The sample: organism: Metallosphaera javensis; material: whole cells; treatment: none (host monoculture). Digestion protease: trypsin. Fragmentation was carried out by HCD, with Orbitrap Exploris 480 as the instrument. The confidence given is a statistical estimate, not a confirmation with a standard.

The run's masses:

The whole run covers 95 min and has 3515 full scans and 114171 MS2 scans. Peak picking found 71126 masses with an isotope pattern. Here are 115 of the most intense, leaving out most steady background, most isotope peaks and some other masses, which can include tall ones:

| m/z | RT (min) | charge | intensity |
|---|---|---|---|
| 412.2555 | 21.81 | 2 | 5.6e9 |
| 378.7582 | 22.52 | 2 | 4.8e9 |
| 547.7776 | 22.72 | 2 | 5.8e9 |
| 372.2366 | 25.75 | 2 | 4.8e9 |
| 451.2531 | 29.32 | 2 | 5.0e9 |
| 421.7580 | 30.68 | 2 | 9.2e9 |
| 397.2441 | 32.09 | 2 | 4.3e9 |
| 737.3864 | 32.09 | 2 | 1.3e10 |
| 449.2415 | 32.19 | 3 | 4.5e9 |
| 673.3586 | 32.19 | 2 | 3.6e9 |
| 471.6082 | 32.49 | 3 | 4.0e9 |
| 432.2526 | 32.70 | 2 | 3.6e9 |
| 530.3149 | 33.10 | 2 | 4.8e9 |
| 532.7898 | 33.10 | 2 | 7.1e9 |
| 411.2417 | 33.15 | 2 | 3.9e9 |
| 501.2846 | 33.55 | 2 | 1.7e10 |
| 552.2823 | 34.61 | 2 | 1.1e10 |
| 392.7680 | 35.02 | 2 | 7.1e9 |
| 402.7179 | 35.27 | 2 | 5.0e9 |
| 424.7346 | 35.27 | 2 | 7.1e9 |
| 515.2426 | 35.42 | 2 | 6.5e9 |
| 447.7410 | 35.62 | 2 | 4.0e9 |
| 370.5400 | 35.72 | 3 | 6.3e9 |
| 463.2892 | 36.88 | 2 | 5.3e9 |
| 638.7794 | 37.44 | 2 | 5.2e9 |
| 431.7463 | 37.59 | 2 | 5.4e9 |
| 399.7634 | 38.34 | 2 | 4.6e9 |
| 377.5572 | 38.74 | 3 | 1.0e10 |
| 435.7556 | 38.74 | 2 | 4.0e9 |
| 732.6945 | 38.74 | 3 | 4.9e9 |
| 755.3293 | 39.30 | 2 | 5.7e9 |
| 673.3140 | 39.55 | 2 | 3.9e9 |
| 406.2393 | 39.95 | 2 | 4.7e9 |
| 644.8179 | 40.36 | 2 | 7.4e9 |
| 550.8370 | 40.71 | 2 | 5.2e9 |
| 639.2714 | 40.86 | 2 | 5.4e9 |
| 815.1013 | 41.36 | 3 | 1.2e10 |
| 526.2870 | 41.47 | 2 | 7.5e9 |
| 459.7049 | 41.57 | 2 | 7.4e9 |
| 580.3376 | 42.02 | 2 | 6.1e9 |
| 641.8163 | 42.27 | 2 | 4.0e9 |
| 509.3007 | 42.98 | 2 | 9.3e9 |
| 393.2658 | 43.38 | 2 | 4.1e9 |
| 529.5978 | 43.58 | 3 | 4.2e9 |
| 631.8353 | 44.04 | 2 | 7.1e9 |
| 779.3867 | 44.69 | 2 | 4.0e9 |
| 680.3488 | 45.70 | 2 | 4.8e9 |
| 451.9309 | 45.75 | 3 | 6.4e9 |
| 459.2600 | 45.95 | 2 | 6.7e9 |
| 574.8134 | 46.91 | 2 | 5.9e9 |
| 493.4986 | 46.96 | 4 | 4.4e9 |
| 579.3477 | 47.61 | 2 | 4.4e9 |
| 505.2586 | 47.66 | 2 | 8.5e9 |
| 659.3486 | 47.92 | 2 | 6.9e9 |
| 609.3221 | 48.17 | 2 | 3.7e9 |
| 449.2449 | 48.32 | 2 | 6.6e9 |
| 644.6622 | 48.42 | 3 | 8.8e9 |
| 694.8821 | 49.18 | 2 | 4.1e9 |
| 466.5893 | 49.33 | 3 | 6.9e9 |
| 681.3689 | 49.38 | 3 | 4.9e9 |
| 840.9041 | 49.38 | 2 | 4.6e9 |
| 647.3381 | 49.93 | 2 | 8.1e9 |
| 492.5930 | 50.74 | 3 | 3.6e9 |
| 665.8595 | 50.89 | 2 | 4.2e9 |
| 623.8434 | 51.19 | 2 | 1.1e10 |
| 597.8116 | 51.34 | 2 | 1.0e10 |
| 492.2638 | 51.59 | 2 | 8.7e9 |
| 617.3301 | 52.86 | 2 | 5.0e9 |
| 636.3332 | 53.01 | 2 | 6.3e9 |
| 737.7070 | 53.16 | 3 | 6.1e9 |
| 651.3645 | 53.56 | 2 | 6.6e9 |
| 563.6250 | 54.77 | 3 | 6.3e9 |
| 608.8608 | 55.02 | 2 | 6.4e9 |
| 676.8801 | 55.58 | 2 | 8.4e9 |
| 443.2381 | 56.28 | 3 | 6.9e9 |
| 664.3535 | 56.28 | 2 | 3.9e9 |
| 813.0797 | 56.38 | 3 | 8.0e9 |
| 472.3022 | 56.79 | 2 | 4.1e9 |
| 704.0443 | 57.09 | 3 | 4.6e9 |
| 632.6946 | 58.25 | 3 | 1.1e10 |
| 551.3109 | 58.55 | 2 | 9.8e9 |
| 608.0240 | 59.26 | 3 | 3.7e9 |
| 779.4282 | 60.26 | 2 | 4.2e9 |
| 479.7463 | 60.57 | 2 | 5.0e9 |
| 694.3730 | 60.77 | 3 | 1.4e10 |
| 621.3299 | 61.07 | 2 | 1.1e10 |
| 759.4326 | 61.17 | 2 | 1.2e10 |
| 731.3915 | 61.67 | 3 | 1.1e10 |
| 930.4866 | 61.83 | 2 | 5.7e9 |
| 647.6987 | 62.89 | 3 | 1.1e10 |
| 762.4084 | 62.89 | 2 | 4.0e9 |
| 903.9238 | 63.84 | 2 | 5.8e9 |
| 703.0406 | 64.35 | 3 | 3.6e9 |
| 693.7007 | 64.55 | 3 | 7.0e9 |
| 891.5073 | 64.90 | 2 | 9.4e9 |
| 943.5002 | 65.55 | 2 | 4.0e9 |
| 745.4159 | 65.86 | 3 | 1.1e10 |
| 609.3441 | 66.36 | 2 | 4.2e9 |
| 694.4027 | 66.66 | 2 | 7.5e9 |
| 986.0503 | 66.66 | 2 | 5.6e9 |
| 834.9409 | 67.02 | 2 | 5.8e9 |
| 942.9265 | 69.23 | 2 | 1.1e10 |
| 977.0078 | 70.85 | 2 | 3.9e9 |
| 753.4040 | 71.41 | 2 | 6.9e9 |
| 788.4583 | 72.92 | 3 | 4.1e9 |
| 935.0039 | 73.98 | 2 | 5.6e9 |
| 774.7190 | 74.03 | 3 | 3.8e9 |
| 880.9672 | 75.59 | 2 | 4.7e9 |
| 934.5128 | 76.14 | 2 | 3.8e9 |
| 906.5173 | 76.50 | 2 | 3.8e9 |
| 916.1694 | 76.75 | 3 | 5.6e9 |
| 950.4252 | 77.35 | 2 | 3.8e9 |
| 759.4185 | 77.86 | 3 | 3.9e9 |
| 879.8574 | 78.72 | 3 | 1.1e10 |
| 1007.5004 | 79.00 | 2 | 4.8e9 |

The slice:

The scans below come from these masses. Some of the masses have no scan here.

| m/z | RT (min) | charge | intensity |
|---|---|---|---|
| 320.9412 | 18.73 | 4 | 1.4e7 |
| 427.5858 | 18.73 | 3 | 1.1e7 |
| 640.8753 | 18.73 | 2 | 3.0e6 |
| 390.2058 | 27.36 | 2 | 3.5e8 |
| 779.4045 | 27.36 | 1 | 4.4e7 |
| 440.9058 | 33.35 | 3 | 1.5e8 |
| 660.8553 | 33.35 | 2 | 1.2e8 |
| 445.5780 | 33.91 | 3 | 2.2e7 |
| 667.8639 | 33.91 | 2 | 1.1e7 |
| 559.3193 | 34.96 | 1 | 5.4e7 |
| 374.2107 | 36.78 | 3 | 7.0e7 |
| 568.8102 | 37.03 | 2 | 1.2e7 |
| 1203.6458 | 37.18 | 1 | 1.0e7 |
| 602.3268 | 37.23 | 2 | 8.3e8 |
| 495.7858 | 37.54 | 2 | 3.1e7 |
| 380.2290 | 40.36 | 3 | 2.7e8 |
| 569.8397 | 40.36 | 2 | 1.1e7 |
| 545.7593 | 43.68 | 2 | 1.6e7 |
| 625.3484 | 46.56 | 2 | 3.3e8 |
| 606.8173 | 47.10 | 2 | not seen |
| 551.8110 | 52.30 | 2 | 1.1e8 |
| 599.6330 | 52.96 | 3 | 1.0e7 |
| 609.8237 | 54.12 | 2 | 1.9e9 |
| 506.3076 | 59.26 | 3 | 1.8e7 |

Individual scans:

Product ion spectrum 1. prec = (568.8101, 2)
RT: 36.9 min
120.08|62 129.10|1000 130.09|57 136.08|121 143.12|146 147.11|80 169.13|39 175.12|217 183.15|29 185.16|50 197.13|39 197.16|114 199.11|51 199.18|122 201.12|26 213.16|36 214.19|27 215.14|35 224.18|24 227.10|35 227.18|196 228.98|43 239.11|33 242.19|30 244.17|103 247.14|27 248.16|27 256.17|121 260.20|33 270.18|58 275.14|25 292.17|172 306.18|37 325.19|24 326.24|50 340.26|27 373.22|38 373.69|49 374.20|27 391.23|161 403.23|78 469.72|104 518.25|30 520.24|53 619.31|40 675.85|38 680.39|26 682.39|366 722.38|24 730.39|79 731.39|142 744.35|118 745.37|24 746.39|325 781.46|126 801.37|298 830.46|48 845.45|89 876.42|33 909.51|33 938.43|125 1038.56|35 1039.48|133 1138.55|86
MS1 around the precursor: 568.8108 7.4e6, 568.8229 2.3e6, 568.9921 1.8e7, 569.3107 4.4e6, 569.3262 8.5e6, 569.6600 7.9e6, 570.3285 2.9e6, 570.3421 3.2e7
Assigned peaks:
mz,ion
175.12,y1 +R
746.39,y6
373.69,y6 2+
845.45,y7 +V
292.17,b2 +YK
391.23,b3 +V
682.39,y6-CH4SO
781.46,y7-CH4SO
275.14,b2-NH3
373.22,b3-H2O
374.20,b3-NH3
136.08,immonium Y
Suggested sequence: YKVPVLM(+15.99)DR (confidence 90%)
Probably co-isolated: KILIVVTHGPEDLDR (3+), giving b2 242.19, y3 403.23, y6 744.35, y7 801.37, y8 938.43, y9 1039.48, y10 1138.55

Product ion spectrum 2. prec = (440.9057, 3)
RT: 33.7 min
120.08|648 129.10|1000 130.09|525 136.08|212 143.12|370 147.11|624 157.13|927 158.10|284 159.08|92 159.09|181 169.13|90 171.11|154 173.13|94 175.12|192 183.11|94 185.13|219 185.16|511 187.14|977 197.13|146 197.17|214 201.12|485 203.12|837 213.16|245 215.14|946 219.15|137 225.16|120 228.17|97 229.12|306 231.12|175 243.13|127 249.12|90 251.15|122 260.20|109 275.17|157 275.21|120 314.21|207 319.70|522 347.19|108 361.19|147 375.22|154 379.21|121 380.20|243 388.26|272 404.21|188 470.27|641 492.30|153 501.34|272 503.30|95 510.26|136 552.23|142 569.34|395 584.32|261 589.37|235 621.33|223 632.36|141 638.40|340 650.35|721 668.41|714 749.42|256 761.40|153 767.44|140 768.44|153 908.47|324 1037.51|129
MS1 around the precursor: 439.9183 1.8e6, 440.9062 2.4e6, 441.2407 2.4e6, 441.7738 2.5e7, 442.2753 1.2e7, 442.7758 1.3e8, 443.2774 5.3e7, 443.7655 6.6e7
Assigned peaks:
mz,ion
147.11,y1 +K
275.21,y2 +K
632.36,y5 +EEV
761.40,y6 +E
908.47,y7 +F
1037.51,y8 +E
185.13,b2 +AI
129.10,y1-H2O
130.09,y1-NH3
510.26,y8-H2O 2+
157.13,a2
120.08,immonium F
Suggested sequence: AIVEFEEEVKK (confidence 99%)
Probably co-isolated: MVFVEGAK (2+), giving b2 231.12, y3 275.17, y4 404.21, y6 650.35, y7 749.42

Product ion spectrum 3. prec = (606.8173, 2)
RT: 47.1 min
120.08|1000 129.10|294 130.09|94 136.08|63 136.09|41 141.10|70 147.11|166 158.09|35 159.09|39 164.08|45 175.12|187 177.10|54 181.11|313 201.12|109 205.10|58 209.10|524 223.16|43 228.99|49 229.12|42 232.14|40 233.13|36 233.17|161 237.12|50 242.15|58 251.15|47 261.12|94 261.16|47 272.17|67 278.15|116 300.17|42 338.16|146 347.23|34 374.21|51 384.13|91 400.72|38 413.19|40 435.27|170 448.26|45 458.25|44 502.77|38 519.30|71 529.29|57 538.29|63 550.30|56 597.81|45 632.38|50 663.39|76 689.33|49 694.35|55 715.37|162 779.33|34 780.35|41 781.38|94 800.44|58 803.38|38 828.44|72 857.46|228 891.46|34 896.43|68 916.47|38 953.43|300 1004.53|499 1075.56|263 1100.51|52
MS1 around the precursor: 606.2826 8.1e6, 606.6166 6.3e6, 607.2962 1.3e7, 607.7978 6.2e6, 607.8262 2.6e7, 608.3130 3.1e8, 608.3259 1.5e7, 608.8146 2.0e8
Assigned peaks:
mz,ion
175.12,y1 +R
435.27,y3 +FI
550.30,y4 +D
663.39,y5 +L
800.44,y6 +H
400.72,y6 2+
857.46,y7 +G
1004.53,y8 +F
502.77,y8 2+
1075.56,y9 +A
538.29,y9 2+
209.10,b2 +HA
413.19,b4 +FG
158.09,y1-NH3
338.16,b3-H2O
181.11,a2
597.81,parent-H2O 2+
177.10,int(FG-CO)
201.12,int(LD-CO)
205.10,int(FG)
223.16,int(HL-CO)
229.12,int(LD)
233.17,int(FI-CO)
251.15,int(HL)
261.16,int(FI)
120.08,immonium F
Suggested sequence: HAFGHLDFIR (confidence 99%)

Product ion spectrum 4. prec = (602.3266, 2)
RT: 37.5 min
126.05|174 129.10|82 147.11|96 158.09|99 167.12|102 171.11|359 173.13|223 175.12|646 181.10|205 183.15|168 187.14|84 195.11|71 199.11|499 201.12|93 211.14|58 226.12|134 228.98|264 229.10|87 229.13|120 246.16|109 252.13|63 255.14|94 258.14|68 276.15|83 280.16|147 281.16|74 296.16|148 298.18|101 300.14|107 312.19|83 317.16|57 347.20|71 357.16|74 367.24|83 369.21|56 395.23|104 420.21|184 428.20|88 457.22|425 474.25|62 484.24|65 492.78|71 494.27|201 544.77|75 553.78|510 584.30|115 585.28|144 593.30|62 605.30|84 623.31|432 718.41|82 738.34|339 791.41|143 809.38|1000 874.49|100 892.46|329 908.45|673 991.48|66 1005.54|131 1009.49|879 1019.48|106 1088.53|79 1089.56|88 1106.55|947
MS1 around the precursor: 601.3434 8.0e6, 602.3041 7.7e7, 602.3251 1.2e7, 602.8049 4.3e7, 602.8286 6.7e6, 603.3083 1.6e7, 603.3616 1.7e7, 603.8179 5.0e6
Assigned peaks:
mz,ion
147.11,y1 +K
276.15,y2 +E
605.30,y5 +SLE
892.46,y8 +SSI
1005.54,y9 +L
199.11,b2 +TP
312.19,b3 +L
129.10,y1-H2O
258.14,y2-H2O
494.27,y9-H2O 2+
181.10,b2-H2O
171.11,a2
Suggested sequence: TPLSSISLEEK (confidence 98%)

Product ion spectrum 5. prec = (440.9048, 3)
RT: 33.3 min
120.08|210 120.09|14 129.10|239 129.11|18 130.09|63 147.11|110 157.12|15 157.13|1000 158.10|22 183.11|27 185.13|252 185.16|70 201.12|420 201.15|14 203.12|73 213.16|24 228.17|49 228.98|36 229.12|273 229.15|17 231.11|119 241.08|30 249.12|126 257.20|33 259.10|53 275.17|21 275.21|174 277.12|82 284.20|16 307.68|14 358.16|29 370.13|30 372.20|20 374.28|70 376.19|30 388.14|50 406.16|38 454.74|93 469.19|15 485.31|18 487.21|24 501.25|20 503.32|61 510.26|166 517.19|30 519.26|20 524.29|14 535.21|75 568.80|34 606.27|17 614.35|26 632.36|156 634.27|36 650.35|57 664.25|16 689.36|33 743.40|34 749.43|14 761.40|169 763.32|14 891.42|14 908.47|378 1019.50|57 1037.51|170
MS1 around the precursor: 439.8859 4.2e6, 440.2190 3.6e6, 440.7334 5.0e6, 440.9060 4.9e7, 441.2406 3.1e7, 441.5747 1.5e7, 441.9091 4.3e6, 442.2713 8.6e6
Same precursor as scan 2 and at about the same time. The peaks in common include that scan's b2, y1, y2, y5, y6, y7 and y8.
Assigned peaks:
mz,ion
147.11,y1 +K
275.21,y2 +K
374.28,y3 +V
503.32,y4 +E
632.36,y5 +E
761.40,y6 +E
908.47,y7 +F
454.74,y7 2+
1037.51,y8 +E
519.26,y8 2+
568.80,y9 2+ +V
185.13,b2 +AI
284.20,b3 +V
129.10,y1-H2O
130.09,y1-NH3
257.20,y2-H2O
485.31,y4-H2O
614.35,y5-H2O
307.68,y5-H2O 2+
743.40,y6-H2O
372.20,y6-H2O 2+
1019.50,y8-H2O
510.26,y8-H2O 2+
157.13,a2
185.16,int(IV-CO)
201.12,int(VE-CO)
213.16,int(IV)
228.17,int(VK)
229.12,int(VE)
249.12,int(EF-CO)
277.12,int(EF)
358.16,int(EEV)
376.19,int(VEF)
406.16,int(EFE)
487.21,int(EEEV)
535.21,int(EFEE)
120.08,immonium F
Suggested sequence: AIVEFEEEVKK (confidence 99%)

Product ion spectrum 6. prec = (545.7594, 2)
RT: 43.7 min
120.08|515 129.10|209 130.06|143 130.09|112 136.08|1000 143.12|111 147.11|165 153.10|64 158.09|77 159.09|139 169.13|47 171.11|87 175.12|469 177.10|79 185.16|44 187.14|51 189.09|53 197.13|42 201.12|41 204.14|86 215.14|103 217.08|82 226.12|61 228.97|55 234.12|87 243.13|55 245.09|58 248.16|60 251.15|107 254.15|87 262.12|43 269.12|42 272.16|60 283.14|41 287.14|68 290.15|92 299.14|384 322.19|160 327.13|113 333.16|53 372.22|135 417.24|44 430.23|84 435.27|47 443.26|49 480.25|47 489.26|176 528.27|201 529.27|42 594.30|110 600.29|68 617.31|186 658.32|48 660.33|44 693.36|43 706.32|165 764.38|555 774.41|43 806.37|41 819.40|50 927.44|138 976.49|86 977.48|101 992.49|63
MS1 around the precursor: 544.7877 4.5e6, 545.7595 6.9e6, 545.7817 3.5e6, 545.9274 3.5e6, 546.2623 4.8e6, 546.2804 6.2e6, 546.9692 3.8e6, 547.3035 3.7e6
Assigned peaks:
mz,ion
175.12,y1 +R
489.26,y4 +GAW
617.31,y5 +Q
764.38,y6 +F
927.44,y7 +Y
327.13,b2 +YY
158.09,y1-NH3
600.29,y5-NH3
299.14,a2
333.16,int(FQG)
120.08,immonium F
136.08,immonium Y
159.09,immonium W
Suggested sequence: YYFQGAWR (confidence 90%)
Probably co-isolated: IGTLGMIDDR (2+), giving b2 171.11, b3 272.16, y2 290.15, y6 706.32, y7 819.40, y9 977.48

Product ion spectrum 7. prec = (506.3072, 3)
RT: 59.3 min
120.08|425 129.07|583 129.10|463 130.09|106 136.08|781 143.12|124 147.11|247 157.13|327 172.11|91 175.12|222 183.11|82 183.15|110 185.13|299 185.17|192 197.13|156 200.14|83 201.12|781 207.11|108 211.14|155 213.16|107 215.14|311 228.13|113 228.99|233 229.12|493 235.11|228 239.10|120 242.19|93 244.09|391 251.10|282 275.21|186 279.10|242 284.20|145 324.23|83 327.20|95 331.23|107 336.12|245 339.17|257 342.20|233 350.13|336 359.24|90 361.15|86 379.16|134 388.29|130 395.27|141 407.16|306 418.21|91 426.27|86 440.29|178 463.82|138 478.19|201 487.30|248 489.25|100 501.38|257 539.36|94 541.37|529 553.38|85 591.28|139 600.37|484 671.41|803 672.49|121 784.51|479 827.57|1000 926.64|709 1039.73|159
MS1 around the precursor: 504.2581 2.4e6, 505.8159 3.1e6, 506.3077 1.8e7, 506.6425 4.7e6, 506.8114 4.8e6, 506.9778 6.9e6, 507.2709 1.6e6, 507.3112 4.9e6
Assigned peaks:
mz,ion
147.11,y1 +K
275.21,y2 +K
388.29,y3 +L
501.38,y4 +L
827.57,y8
926.64,y9 +V
463.82,y9 2+
1039.73,y10 +I
129.07,b2 +AG
244.09,b3 +D
407.16,b4 +Y
478.19,b5 +A
591.28,b6 +I
129.10,y1-H2O
130.09,y1-NH3
379.16,a4
228.13,int(GVA)
284.20,int(AIV)
327.20,int(VGVA)
336.12,int(GDY)
350.13,int(DYA)
136.08,immonium Y
Suggested sequence: AGDYAIVGVAVLLKK (confidence 99%)
Probably co-isolated: DLLAIQAIR (2+), giving y1 175.12, b2 229.12, b3 342.20, y3 359.24, y4 487.30, y7 784.51

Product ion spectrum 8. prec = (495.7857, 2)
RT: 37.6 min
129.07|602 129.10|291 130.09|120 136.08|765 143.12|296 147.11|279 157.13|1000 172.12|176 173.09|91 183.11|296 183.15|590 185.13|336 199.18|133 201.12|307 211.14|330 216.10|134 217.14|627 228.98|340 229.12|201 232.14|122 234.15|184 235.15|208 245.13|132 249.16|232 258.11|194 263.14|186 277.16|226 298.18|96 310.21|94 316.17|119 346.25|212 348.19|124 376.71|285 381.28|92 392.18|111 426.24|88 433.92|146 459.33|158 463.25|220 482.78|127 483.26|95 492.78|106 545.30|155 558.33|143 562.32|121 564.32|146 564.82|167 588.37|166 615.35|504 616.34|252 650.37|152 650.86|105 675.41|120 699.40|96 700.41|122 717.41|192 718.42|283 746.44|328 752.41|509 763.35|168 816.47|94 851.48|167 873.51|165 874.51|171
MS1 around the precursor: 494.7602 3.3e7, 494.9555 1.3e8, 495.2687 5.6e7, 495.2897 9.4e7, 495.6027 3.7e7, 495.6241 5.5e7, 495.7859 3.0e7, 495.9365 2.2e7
Assigned peaks:
mz,ion
147.11,y1 +K
234.15,y2 +S
463.25,y5 +TGA
562.32,y6 +V
675.41,y7 +L
746.44,y8 +A
245.13,b2 +ML
316.17,b3 +A
129.10,y1-H2O
130.09,y1-NH3
217.14,a2
Suggested sequence: MLALVTGASK (confidence 99%)

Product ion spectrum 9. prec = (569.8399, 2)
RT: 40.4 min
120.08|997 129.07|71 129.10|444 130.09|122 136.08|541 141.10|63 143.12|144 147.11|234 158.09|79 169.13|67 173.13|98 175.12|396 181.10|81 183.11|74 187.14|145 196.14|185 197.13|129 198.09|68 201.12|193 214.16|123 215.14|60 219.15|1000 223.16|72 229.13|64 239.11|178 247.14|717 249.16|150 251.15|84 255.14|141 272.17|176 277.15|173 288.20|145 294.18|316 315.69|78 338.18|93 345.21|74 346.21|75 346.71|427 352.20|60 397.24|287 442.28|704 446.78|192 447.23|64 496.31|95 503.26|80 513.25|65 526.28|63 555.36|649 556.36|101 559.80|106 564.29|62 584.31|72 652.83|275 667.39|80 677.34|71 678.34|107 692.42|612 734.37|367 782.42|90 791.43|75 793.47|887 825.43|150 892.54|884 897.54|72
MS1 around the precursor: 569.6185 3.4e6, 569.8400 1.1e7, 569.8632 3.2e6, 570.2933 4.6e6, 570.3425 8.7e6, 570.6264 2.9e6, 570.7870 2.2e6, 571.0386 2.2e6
Assigned peaks:
mz,ion
175.12,y1 +R
272.17,y2 +P
442.28,y4 +GL
555.36,y5 +I
692.42,y6 +H
346.71,y6 2+
793.47,y7 +T
397.24,y7 2+
892.54,y8 +V
446.78,y8 2+
496.31,y9 2+ +V
247.14,b2 +FV
346.21,b3 +V
158.09,y1-NH3
255.14,y2-NH3
219.15,a2
173.13,int(VT-CO)
183.11,int(VT-H2O)
201.12,int(VT)
223.16,int(HI-CO)
239.11,int(TH)
251.15,int(HI)
338.18,int(VTH)
352.20,int(THI)
120.08,immonium F
Suggested sequence: FVVTHIGLPR (confidence 99%)

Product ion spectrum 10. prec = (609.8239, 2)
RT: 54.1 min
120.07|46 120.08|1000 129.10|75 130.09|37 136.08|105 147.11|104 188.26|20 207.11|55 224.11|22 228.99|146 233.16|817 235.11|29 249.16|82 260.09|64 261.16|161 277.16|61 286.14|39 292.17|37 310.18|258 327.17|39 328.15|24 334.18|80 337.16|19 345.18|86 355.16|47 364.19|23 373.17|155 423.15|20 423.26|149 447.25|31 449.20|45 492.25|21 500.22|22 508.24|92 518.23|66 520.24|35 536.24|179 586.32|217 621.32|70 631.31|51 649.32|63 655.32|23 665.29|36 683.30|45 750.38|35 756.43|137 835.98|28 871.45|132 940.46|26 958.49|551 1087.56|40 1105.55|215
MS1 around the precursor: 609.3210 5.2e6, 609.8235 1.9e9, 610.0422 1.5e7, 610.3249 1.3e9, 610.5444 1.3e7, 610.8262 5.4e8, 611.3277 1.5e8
Assigned peaks:
mz,ion
147.11,y1 +K
310.18,y2 +Y
423.26,y3 +I
586.32,y4 +Y
756.43,y6 +GI
871.45,y7 +D
958.49,y8 +S
1105.55,y9 +F
261.16,b2 +IF
520.24,b5 +SDG
129.10,y1-H2O
130.09,y1-NH3
292.17,y2-H2O
233.16,a2
492.25,a5
207.11,int(FS-CO)
235.11,int(FS)
249.16,int(IY-CO)
260.09,int(SDG)
277.16,int(IY)
286.14,int(DGI)
334.18,int(GIY)
373.17,int(SDGI)
449.20,int(DGIY)
120.08,immonium F
136.08,immonium Y
Suggested sequence: IFSDGIYIYK (confidence 99%)

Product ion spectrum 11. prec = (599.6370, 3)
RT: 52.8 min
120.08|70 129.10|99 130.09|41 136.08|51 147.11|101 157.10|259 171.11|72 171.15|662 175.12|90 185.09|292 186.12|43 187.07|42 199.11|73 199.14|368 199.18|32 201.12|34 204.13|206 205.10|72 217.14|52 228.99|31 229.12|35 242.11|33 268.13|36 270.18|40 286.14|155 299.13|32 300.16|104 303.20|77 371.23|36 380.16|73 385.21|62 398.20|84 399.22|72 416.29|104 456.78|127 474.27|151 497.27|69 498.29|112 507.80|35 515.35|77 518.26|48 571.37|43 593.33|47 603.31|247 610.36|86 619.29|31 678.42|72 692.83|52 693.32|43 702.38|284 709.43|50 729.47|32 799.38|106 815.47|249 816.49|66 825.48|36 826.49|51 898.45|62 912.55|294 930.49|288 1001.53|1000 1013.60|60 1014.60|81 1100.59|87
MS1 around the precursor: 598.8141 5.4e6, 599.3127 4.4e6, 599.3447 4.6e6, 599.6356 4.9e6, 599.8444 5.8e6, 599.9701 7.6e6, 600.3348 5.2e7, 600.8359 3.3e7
Assigned peaks:
mz,ion
175.12,y1 +R
799.38,y7
898.45,y8 +V
518.26,y9 2+ +H
619.29,y11 2+ +AM
692.83,y12 2+ +F
187.07,b2 +AD
300.16,b3 +L
120.08,immonium F
Suggested sequence: ADLLFAMHVGHGEFPR (confidence 85%) or something else (confidence 15%)

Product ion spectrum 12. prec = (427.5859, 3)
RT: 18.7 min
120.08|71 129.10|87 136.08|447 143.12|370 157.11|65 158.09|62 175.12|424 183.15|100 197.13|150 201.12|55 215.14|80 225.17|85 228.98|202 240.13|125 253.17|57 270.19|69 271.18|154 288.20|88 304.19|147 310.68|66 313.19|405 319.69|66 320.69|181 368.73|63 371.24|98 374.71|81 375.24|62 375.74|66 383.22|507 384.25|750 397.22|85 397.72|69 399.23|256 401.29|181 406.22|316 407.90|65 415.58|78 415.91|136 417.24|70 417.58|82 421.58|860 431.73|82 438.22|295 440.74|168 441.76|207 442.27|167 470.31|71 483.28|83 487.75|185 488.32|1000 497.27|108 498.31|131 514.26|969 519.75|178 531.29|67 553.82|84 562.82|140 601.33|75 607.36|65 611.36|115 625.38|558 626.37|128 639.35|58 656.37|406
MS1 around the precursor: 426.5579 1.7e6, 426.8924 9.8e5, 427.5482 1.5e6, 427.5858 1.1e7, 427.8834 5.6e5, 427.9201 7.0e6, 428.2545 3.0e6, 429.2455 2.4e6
Assigned peaks:
mz,ion
175.12,y1 +R
288.20,y2 +L
401.29,y3 +I
488.32,y4 +S
625.38,y5 +H
313.19,y5 2+
384.25,y6 2+ +K(+14.02)
441.76,y7 2+ +D
562.82,y9 2+ +IE
270.19,b2 +RI
399.23,b3 +E
514.26,b4 +D
656.37,b5 +K(+14.02)
397.22,b6 2+ +H
440.74,b7 2+ +S
553.82,b9 2+ +IL
157.11,y1-H2O
158.09,y1-NH3
271.18,y2-NH3
470.31,y4-H2O
304.19,y5-H2O 2+
375.24,y6-H2O 2+
375.74,y6-NH3 2+
253.17,b2-NH3
639.35,b5-NH3
319.69,b5-H2O 2+
431.73,b7-H2O 2+
371.24,a3
421.58,parent-H2O 3+
201.12,int(SI)
Suggested sequence: RIEDK(+14.02)HSILR (confidence 90%)

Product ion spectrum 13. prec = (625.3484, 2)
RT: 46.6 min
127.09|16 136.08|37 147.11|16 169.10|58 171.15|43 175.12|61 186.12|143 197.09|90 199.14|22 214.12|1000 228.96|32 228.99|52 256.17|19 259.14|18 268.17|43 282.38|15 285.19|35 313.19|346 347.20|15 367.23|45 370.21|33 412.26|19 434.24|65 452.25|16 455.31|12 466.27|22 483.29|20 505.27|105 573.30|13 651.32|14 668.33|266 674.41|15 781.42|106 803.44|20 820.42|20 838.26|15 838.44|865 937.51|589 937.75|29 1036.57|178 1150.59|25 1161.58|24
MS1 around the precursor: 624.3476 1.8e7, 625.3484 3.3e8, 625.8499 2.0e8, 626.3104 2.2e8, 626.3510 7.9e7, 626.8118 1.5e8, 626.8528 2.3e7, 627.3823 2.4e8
Assigned peaks:
mz,ion
175.12,y1 +R
347.20,y3 +AT
434.24,y4 +S
505.27,y5 +A
668.33,y6 +Y
781.42,y7 +I
838.44,y8 +G
937.51,y9 +V
1036.57,y10 +V
214.12,b2 +VN
313.19,b3 +V
412.26,b4 +V
259.14,y2-NH3
651.32,y6-NH3
820.42,y8-H2O
197.09,b2-NH3
452.25,b5-NH3
186.12,a2
285.19,a3
171.15,int(VV-CO)
199.14,int(VV)
256.17,int(VVG)
370.21,int(NVVG)
136.08,immonium Y
Suggested sequence: VNVVGIYASATR (confidence 99%)

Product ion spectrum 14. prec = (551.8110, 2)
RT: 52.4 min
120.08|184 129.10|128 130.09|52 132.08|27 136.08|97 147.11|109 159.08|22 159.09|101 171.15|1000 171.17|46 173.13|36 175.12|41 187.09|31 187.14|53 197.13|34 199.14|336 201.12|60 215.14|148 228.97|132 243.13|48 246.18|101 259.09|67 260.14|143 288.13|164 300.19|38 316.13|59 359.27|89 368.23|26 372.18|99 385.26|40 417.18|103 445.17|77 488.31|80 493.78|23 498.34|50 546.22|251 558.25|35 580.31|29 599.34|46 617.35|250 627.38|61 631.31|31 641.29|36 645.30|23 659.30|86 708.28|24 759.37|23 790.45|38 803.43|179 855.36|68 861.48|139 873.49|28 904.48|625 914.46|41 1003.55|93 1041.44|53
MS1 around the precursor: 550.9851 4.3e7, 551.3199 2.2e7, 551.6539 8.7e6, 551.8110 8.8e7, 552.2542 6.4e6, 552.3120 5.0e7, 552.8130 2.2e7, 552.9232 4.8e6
Assigned peaks:
mz,ion
147.11,y1 +K
246.18,y2 +V
359.27,y3 +I
488.31,y4 +E
617.35,y5 +E
803.43,y6 +W
904.48,y7 +T
1003.55,y8 +V
199.14,b2 +VV
300.19,b3 +T
129.10,y1-H2O
130.09,y1-NH3
599.34,y5-H2O
171.15,a2
173.13,int(VT-CO)
201.12,int(VT)
215.14,int(EI-CO)
243.13,int(EI)
259.09,int(EE)
260.14,int(TW-CO)
288.13,int(TW)
316.13,int(WE)
372.18,int(EEI)
417.18,int(TWE)
445.17,int(WEE)
546.22,int(TWEE)
159.09,immonium W
Suggested sequence: VVTWEEIVK (confidence 99%)

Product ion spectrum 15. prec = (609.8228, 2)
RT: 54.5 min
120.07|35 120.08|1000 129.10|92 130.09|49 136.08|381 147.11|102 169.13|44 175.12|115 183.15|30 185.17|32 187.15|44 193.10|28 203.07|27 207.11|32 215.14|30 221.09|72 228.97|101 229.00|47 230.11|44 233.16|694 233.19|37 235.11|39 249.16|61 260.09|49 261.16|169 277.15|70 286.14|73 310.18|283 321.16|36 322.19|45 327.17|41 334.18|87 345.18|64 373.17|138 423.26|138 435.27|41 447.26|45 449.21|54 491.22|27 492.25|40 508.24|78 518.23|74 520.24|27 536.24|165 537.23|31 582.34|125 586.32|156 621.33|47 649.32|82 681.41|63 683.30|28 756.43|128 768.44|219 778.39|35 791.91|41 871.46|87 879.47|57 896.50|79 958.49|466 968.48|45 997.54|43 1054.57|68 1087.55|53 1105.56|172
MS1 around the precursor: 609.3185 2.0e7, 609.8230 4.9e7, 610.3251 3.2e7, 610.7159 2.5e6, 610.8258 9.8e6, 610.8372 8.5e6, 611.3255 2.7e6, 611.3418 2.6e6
Same precursor as scan 10 and at about the same time. The peaks in common include scan 10's y1, y2, y3, y4, y6, y7, y8 and y9.
Assigned peaks:
mz,ion
147.11,y1 +K
310.18,y2 +Y
423.26,y3 +I
586.32,y4 +Y
756.43,y6 +GI
871.46,y7 +D
958.49,y8 +S
1105.56,y9 +F
261.16,b2 +IF
520.24,b5 +SDG
129.10,y1-H2O
130.09,y1-NH3
1087.55,y9-H2O
233.16,a2
492.25,a5
203.07,int(SD)
207.11,int(FS-CO)
235.11,int(FS)
249.16,int(IY-CO)
260.09,int(SDG)
277.15,int(IY)
286.14,int(DGI)
334.18,int(GIY)
373.17,int(SDGI)
447.26,int(GIYI)
449.21,int(DGIY)
120.08,immonium F
136.08,immonium Y
Suggested sequence: IFSDGIYIYK (confidence 99%)

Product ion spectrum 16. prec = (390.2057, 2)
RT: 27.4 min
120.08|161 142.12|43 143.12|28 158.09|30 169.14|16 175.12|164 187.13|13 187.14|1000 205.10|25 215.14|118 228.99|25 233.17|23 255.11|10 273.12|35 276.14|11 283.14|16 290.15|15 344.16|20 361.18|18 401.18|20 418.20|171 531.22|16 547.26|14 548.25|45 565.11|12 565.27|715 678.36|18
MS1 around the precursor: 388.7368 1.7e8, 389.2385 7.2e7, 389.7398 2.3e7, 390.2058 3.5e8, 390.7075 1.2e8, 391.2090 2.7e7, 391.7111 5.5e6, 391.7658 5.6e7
Assigned peaks:
mz,ion
175.12,y1 +R
290.15,y2 +D
361.18,y3 +A
418.20,y4 +G
565.27,y5 +F
283.14,y5 2+
678.36,y6 +I
215.14,b2 +TI
158.09,y1-NH3
273.12,y2-NH3
344.16,y3-NH3
401.18,y4-NH3
547.26,y5-H2O
548.25,y5-NH3
187.14,a2
205.10,int(FG)
276.14,int(FGA)
120.08,immonium F
Suggested sequence: TIFGADR (confidence 99%)

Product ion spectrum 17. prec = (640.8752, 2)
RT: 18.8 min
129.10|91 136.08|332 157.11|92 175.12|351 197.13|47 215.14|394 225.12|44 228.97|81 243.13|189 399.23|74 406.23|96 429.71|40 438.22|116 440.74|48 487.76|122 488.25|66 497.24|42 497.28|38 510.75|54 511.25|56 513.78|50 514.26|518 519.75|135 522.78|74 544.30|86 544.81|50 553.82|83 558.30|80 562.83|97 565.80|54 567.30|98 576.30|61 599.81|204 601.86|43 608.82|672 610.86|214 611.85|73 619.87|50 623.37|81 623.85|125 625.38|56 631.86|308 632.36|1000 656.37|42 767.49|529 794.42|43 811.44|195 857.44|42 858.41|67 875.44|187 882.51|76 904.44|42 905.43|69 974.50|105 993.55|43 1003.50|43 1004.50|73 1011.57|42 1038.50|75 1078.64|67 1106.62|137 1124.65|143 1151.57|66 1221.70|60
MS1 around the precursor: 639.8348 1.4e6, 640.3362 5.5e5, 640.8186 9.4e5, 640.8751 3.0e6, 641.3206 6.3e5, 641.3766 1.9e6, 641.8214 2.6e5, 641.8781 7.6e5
The same neutral mass as scan 12, at another charge and at about the same time. The peaks in common include scan 12's b3, b4, b5, b7 2+, b9 2+, y1, y5 and y9 2+.
Assigned peaks:
mz,ion
175.12,y1 +R
625.38,y5
767.49,y6 +K(+14.02)
882.51,y7 +D
1011.57,y8 +E
1124.65,y9 +I
562.83,y9 2+
399.23,b3 +RIE
514.26,b4 +D
656.37,b5 +K(+14.02)
440.74,b7 2+ +HS
993.55,b8 +I
497.28,b8 2+
1106.62,b9 +L
553.82,b9 2+
157.11,y1-H2O
497.24,b4-NH3
544.81,b9-H2O 2+
1078.64,a9
631.86,parent-H2O 2+
632.36,parent-NH3 2+
215.14,int(IE-CO)
225.12,int(IE-H2O)
243.13,int(IE)
Suggested sequence: RIEDK(+14.02)HSILR (confidence 90%)

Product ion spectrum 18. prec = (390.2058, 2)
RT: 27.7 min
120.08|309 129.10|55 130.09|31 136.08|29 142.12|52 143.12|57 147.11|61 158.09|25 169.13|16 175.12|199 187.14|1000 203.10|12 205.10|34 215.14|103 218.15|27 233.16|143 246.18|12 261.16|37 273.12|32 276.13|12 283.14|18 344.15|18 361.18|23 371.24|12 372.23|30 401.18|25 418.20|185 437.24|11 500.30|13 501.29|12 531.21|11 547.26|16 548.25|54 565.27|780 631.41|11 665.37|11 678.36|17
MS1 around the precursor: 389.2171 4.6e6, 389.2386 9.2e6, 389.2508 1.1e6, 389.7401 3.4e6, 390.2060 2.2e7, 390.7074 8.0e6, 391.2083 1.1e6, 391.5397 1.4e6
Same precursor as scan 16 and at about the same time. Shared peaks include scan 16's b2, y1, y3, y4, y5, y5 2+ and y6.
Assigned peaks:
mz,ion
175.12,y1 +R
361.18,y3 +AD
418.20,y4 +G
565.27,y5 +F
283.14,y5 2+
678.36,y6 +I
215.14,b2 +TI
158.09,y1-NH3
273.12,y2-NH3
344.15,y3-NH3
401.18,y4-NH3
547.26,y5-H2O
548.25,y5-NH3
187.14,a2
205.10,int(FG)
233.16,int(IF-CO)
261.16,int(IF)
276.13,int(FGA)
120.08,immonium F
Suggested sequence: TIFGADR (confidence 99%)

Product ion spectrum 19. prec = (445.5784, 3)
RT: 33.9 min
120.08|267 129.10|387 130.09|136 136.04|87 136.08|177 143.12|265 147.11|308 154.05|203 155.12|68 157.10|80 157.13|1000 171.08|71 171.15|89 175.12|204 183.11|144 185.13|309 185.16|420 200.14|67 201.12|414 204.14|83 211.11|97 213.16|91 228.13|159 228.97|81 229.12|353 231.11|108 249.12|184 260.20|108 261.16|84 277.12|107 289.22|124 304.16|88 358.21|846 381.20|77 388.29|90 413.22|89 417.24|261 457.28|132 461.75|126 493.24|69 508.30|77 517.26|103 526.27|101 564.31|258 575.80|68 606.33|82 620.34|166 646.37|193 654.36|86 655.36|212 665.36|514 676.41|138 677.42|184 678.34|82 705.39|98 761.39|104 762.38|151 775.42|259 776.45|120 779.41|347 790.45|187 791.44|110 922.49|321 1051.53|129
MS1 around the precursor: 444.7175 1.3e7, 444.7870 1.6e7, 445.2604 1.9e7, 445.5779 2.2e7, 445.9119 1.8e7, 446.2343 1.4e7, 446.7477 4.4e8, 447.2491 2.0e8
Compared with scan 2, this peptide measures about 14.02 Da heavier. The peaks in common include that scan's b2 and y1. Shifted by that mass: that scan's y2 to 289.22, y5 to 646.37, y6 to 775.42, y7 to 922.49, y8 to 1051.53.
Assigned peaks:
mz,ion
147.11,y1 +K
289.22,y2 +K(+14.02)
388.29,y3 +V
646.37,y5 +EE
775.42,y6 +E
922.49,y7 +F
461.75,y7 2+
1051.53,y8 +E
526.27,y8 2+
575.80,y9 2+ +V
185.13,b2 +AI
129.10,y1-H2O
130.09,y1-NH3
517.26,y8-H2O 2+
157.13,a2
120.08,immonium F
Suggested sequence: AIVEFEEEVK(+14.02)K (confidence 90%)

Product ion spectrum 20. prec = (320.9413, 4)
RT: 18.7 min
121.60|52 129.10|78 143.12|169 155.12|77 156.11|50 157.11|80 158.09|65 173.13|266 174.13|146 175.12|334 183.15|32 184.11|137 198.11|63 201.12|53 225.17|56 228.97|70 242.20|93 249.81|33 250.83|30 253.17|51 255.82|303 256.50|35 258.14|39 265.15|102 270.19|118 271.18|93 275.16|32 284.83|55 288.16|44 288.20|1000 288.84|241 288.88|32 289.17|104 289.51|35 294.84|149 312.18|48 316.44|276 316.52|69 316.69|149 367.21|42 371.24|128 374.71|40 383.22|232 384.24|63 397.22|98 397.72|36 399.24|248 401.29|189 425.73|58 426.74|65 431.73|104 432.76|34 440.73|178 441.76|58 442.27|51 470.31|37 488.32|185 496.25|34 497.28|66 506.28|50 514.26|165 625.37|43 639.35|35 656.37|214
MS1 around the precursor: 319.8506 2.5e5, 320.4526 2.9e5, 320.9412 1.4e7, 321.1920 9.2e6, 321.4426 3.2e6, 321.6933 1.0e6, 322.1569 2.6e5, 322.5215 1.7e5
The same neutral mass as scan 12, in a different charge state and at about the same time. Recurring here: scan 12's b7 2+, y1, y2, y3, y4, y5, y6 2+ and y7 2+.
Assigned peaks:
mz,ion
175.12,y1 +R
288.20,y2 +L
401.29,y3 +I
488.32,y4 +S
625.37,y5 +H
384.24,y6 2+ +K(+14.02)
256.50,y6 3+
441.76,y7 2+ +D
294.84,y7 3+
506.28,y8 2+ +E
270.19,b2 +RI
399.24,b3 +E
514.26,b4 +D
656.37,b5 +K(+14.02)
397.22,b6 2+ +H
265.15,b6 3+
440.73,b7 2+ +S
497.28,b8 2+ +I
157.11,y1-H2O
158.09,y1-NH3
271.18,y2-NH3
470.31,y4-H2O
432.76,y7-H2O 2+
253.17,b2-NH3
496.25,b4-H2O
639.35,b5-NH3
431.73,b7-H2O 2+
242.20,a2
371.24,a3
316.44,parent-H2O 4+
316.69,parent-NH3 4+
173.13,int(SI-CO)
201.12,int(SI)
258.14,int(DK(+14.02))
367.21,int(K(+14.02)HS)
Suggested sequence: RIEDK(+14.02)HSILR (confidence 85%) or something else (confidence 15%)

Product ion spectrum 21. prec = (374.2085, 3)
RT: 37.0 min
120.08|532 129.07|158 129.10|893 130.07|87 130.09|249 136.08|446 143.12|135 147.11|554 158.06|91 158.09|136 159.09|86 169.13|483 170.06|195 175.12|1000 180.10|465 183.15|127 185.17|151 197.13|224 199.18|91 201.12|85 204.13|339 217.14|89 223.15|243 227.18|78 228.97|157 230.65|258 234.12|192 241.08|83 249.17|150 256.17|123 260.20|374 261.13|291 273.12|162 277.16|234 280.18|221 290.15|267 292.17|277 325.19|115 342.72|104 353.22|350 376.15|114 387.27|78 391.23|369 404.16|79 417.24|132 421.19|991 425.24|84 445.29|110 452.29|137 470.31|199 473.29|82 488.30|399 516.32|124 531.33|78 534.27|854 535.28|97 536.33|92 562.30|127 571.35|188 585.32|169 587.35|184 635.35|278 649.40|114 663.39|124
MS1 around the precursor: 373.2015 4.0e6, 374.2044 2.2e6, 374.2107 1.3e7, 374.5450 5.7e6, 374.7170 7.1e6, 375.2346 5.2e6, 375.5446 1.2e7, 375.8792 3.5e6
Relative to scan 1, this peptide measures about 16.00 Da lighter. Recurring here: that scan's b2, b3 and y1.
Assigned peaks:
mz,ion
175.12,y1 +R
290.15,y2 +D
421.19,y3 +M
534.27,y4 +L
292.17,b2 +YK
391.23,b3 +V
488.30,b4 +P
587.35,b5 +V
158.09,y1-NH3
273.12,y2-NH3
404.16,y3-NH3
136.08,immonium Y
Suggested sequence: YKVPVLMDR (confidence 90%)

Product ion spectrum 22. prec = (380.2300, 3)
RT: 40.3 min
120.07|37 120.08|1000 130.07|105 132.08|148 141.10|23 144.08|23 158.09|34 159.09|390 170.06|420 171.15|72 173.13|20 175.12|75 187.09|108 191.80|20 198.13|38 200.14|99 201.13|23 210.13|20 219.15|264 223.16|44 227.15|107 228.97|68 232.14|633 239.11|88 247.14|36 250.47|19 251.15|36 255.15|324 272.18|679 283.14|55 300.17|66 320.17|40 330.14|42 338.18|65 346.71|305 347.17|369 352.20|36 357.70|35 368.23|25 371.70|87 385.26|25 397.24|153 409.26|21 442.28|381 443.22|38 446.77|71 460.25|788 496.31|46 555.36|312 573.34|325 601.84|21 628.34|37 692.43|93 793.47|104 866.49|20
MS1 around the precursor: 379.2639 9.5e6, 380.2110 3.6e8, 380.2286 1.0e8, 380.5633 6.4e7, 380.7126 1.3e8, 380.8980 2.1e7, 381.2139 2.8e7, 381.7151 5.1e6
The same neutral mass as scan 9, in a different charge state and at about the same time. The peaks in common include that scan's y4, y5, y6, y6 2+, y7, y7 2+, y8 2+ and y9 2+.
Assigned peaks:
mz,ion
175.12,y1 +R
272.18,y2 +P
385.26,y3 +L
442.28,y4 +G
555.36,y5 +I
692.43,y6 +H
346.71,y6 2+
793.47,y7 +T
397.24,y7 2+
446.77,y8 2+ +V
496.31,y9 2+ +V
247.14,b2 +FV
158.09,y1-NH3
255.15,y2-NH3
368.23,y3-NH3
219.15,a2
173.13,int(VT-CO)
201.13,int(VT)
223.16,int(HI-CO)
239.11,int(TH)
251.15,int(HI)
320.17,int(VTH-H2O)
338.18,int(VTH)
352.20,int(THI)
120.08,immonium F
Suggested sequence: FVVTHIGLPR (confidence 99%)

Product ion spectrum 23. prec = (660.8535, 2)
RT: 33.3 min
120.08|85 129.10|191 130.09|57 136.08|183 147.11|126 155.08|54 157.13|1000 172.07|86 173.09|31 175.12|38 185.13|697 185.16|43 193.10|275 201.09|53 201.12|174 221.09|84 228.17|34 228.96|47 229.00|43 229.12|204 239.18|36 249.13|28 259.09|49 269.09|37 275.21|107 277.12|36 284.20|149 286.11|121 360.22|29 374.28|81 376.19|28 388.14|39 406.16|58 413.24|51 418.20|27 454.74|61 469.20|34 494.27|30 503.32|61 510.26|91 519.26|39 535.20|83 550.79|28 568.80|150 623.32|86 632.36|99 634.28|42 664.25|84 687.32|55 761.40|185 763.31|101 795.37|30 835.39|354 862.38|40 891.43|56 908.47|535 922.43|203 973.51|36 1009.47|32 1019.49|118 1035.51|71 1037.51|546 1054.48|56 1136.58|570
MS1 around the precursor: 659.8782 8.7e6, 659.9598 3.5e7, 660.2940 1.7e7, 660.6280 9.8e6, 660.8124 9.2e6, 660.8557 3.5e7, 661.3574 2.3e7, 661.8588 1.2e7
The same neutral mass as scan 5, in a different charge state and at about the same time. Shared peaks include scan 5's y4, y5, y6, y7, y7 2+, y8, y8 2+ and y9 2+.
Assigned peaks:
mz,ion
147.11,y1 +K
275.21,y2 +K
374.28,y3 +V
503.32,y4 +E
632.36,y5 +E
761.40,y6 +E
908.47,y7 +F
454.74,y7 2+
1037.51,y8 +E
519.26,y8 2+
1136.58,y9 +V
568.80,y9 2+
185.13,b2 +AI
284.20,b3 +V
413.24,b4 +E
129.10,y1-H2O
130.09,y1-NH3
1019.49,y8-H2O
510.26,y8-H2O 2+
157.13,a2
201.12,int(VE-CO)
228.17,int(VK)
229.12,int(VE)
259.09,int(EE)
277.12,int(EF)
376.19,int(VEF)
406.16,int(EFE)
535.20,int(EFEE)
120.08,immonium F
Suggested sequence: AIVEFEEEVKK (confidence 99%)
Probably co-isolated: NGNLSPDEYVGR (2+), giving b2 172.07, y1 175.12, b3 286.11, y4 494.27, y5 623.32, y7 835.39, y8 922.43, y9 1035.51

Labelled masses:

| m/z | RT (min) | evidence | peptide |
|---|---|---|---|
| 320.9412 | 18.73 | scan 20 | RIEDK(+14.02)HSILR |
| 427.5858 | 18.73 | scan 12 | RIEDK(+14.02)HSILR |
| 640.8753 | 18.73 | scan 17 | RIEDK(+14.02)HSILR |
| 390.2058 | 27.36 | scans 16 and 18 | TIFGADR |
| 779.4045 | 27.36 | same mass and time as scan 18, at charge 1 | TIFGADR |
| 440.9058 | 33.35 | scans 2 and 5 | AIVEFEEEVKK |
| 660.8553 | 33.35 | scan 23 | AIVEFEEEVKK |
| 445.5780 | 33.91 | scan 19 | AIVEFEEEVK(+14.02)K |
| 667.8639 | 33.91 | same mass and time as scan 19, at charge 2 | AIVEFEEEVK(+14.02)K |
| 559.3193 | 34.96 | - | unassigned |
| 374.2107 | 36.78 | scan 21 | YKVPVLMDR |
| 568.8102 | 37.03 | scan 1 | YKVPVLM(+15.99)DR |
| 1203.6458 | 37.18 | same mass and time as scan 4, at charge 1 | TPLSSISLEEK |
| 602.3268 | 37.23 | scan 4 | TPLSSISLEEK |
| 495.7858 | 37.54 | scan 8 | MLALVTGASK |
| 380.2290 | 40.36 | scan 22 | FVVTHIGLPR |
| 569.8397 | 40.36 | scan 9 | FVVTHIGLPR |
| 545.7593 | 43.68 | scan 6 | YYFQGAWR |
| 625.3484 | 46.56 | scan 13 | VNVVGIYASATR |
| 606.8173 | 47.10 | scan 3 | HAFGHLDFIR |
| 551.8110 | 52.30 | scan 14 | VVTWEEIVK |
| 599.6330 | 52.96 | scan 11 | ADLLFAMHVGHGEFPR |
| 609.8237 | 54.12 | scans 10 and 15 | IFSDGIYIYK |
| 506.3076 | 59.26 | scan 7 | AGDYAIVGVAVLLKK |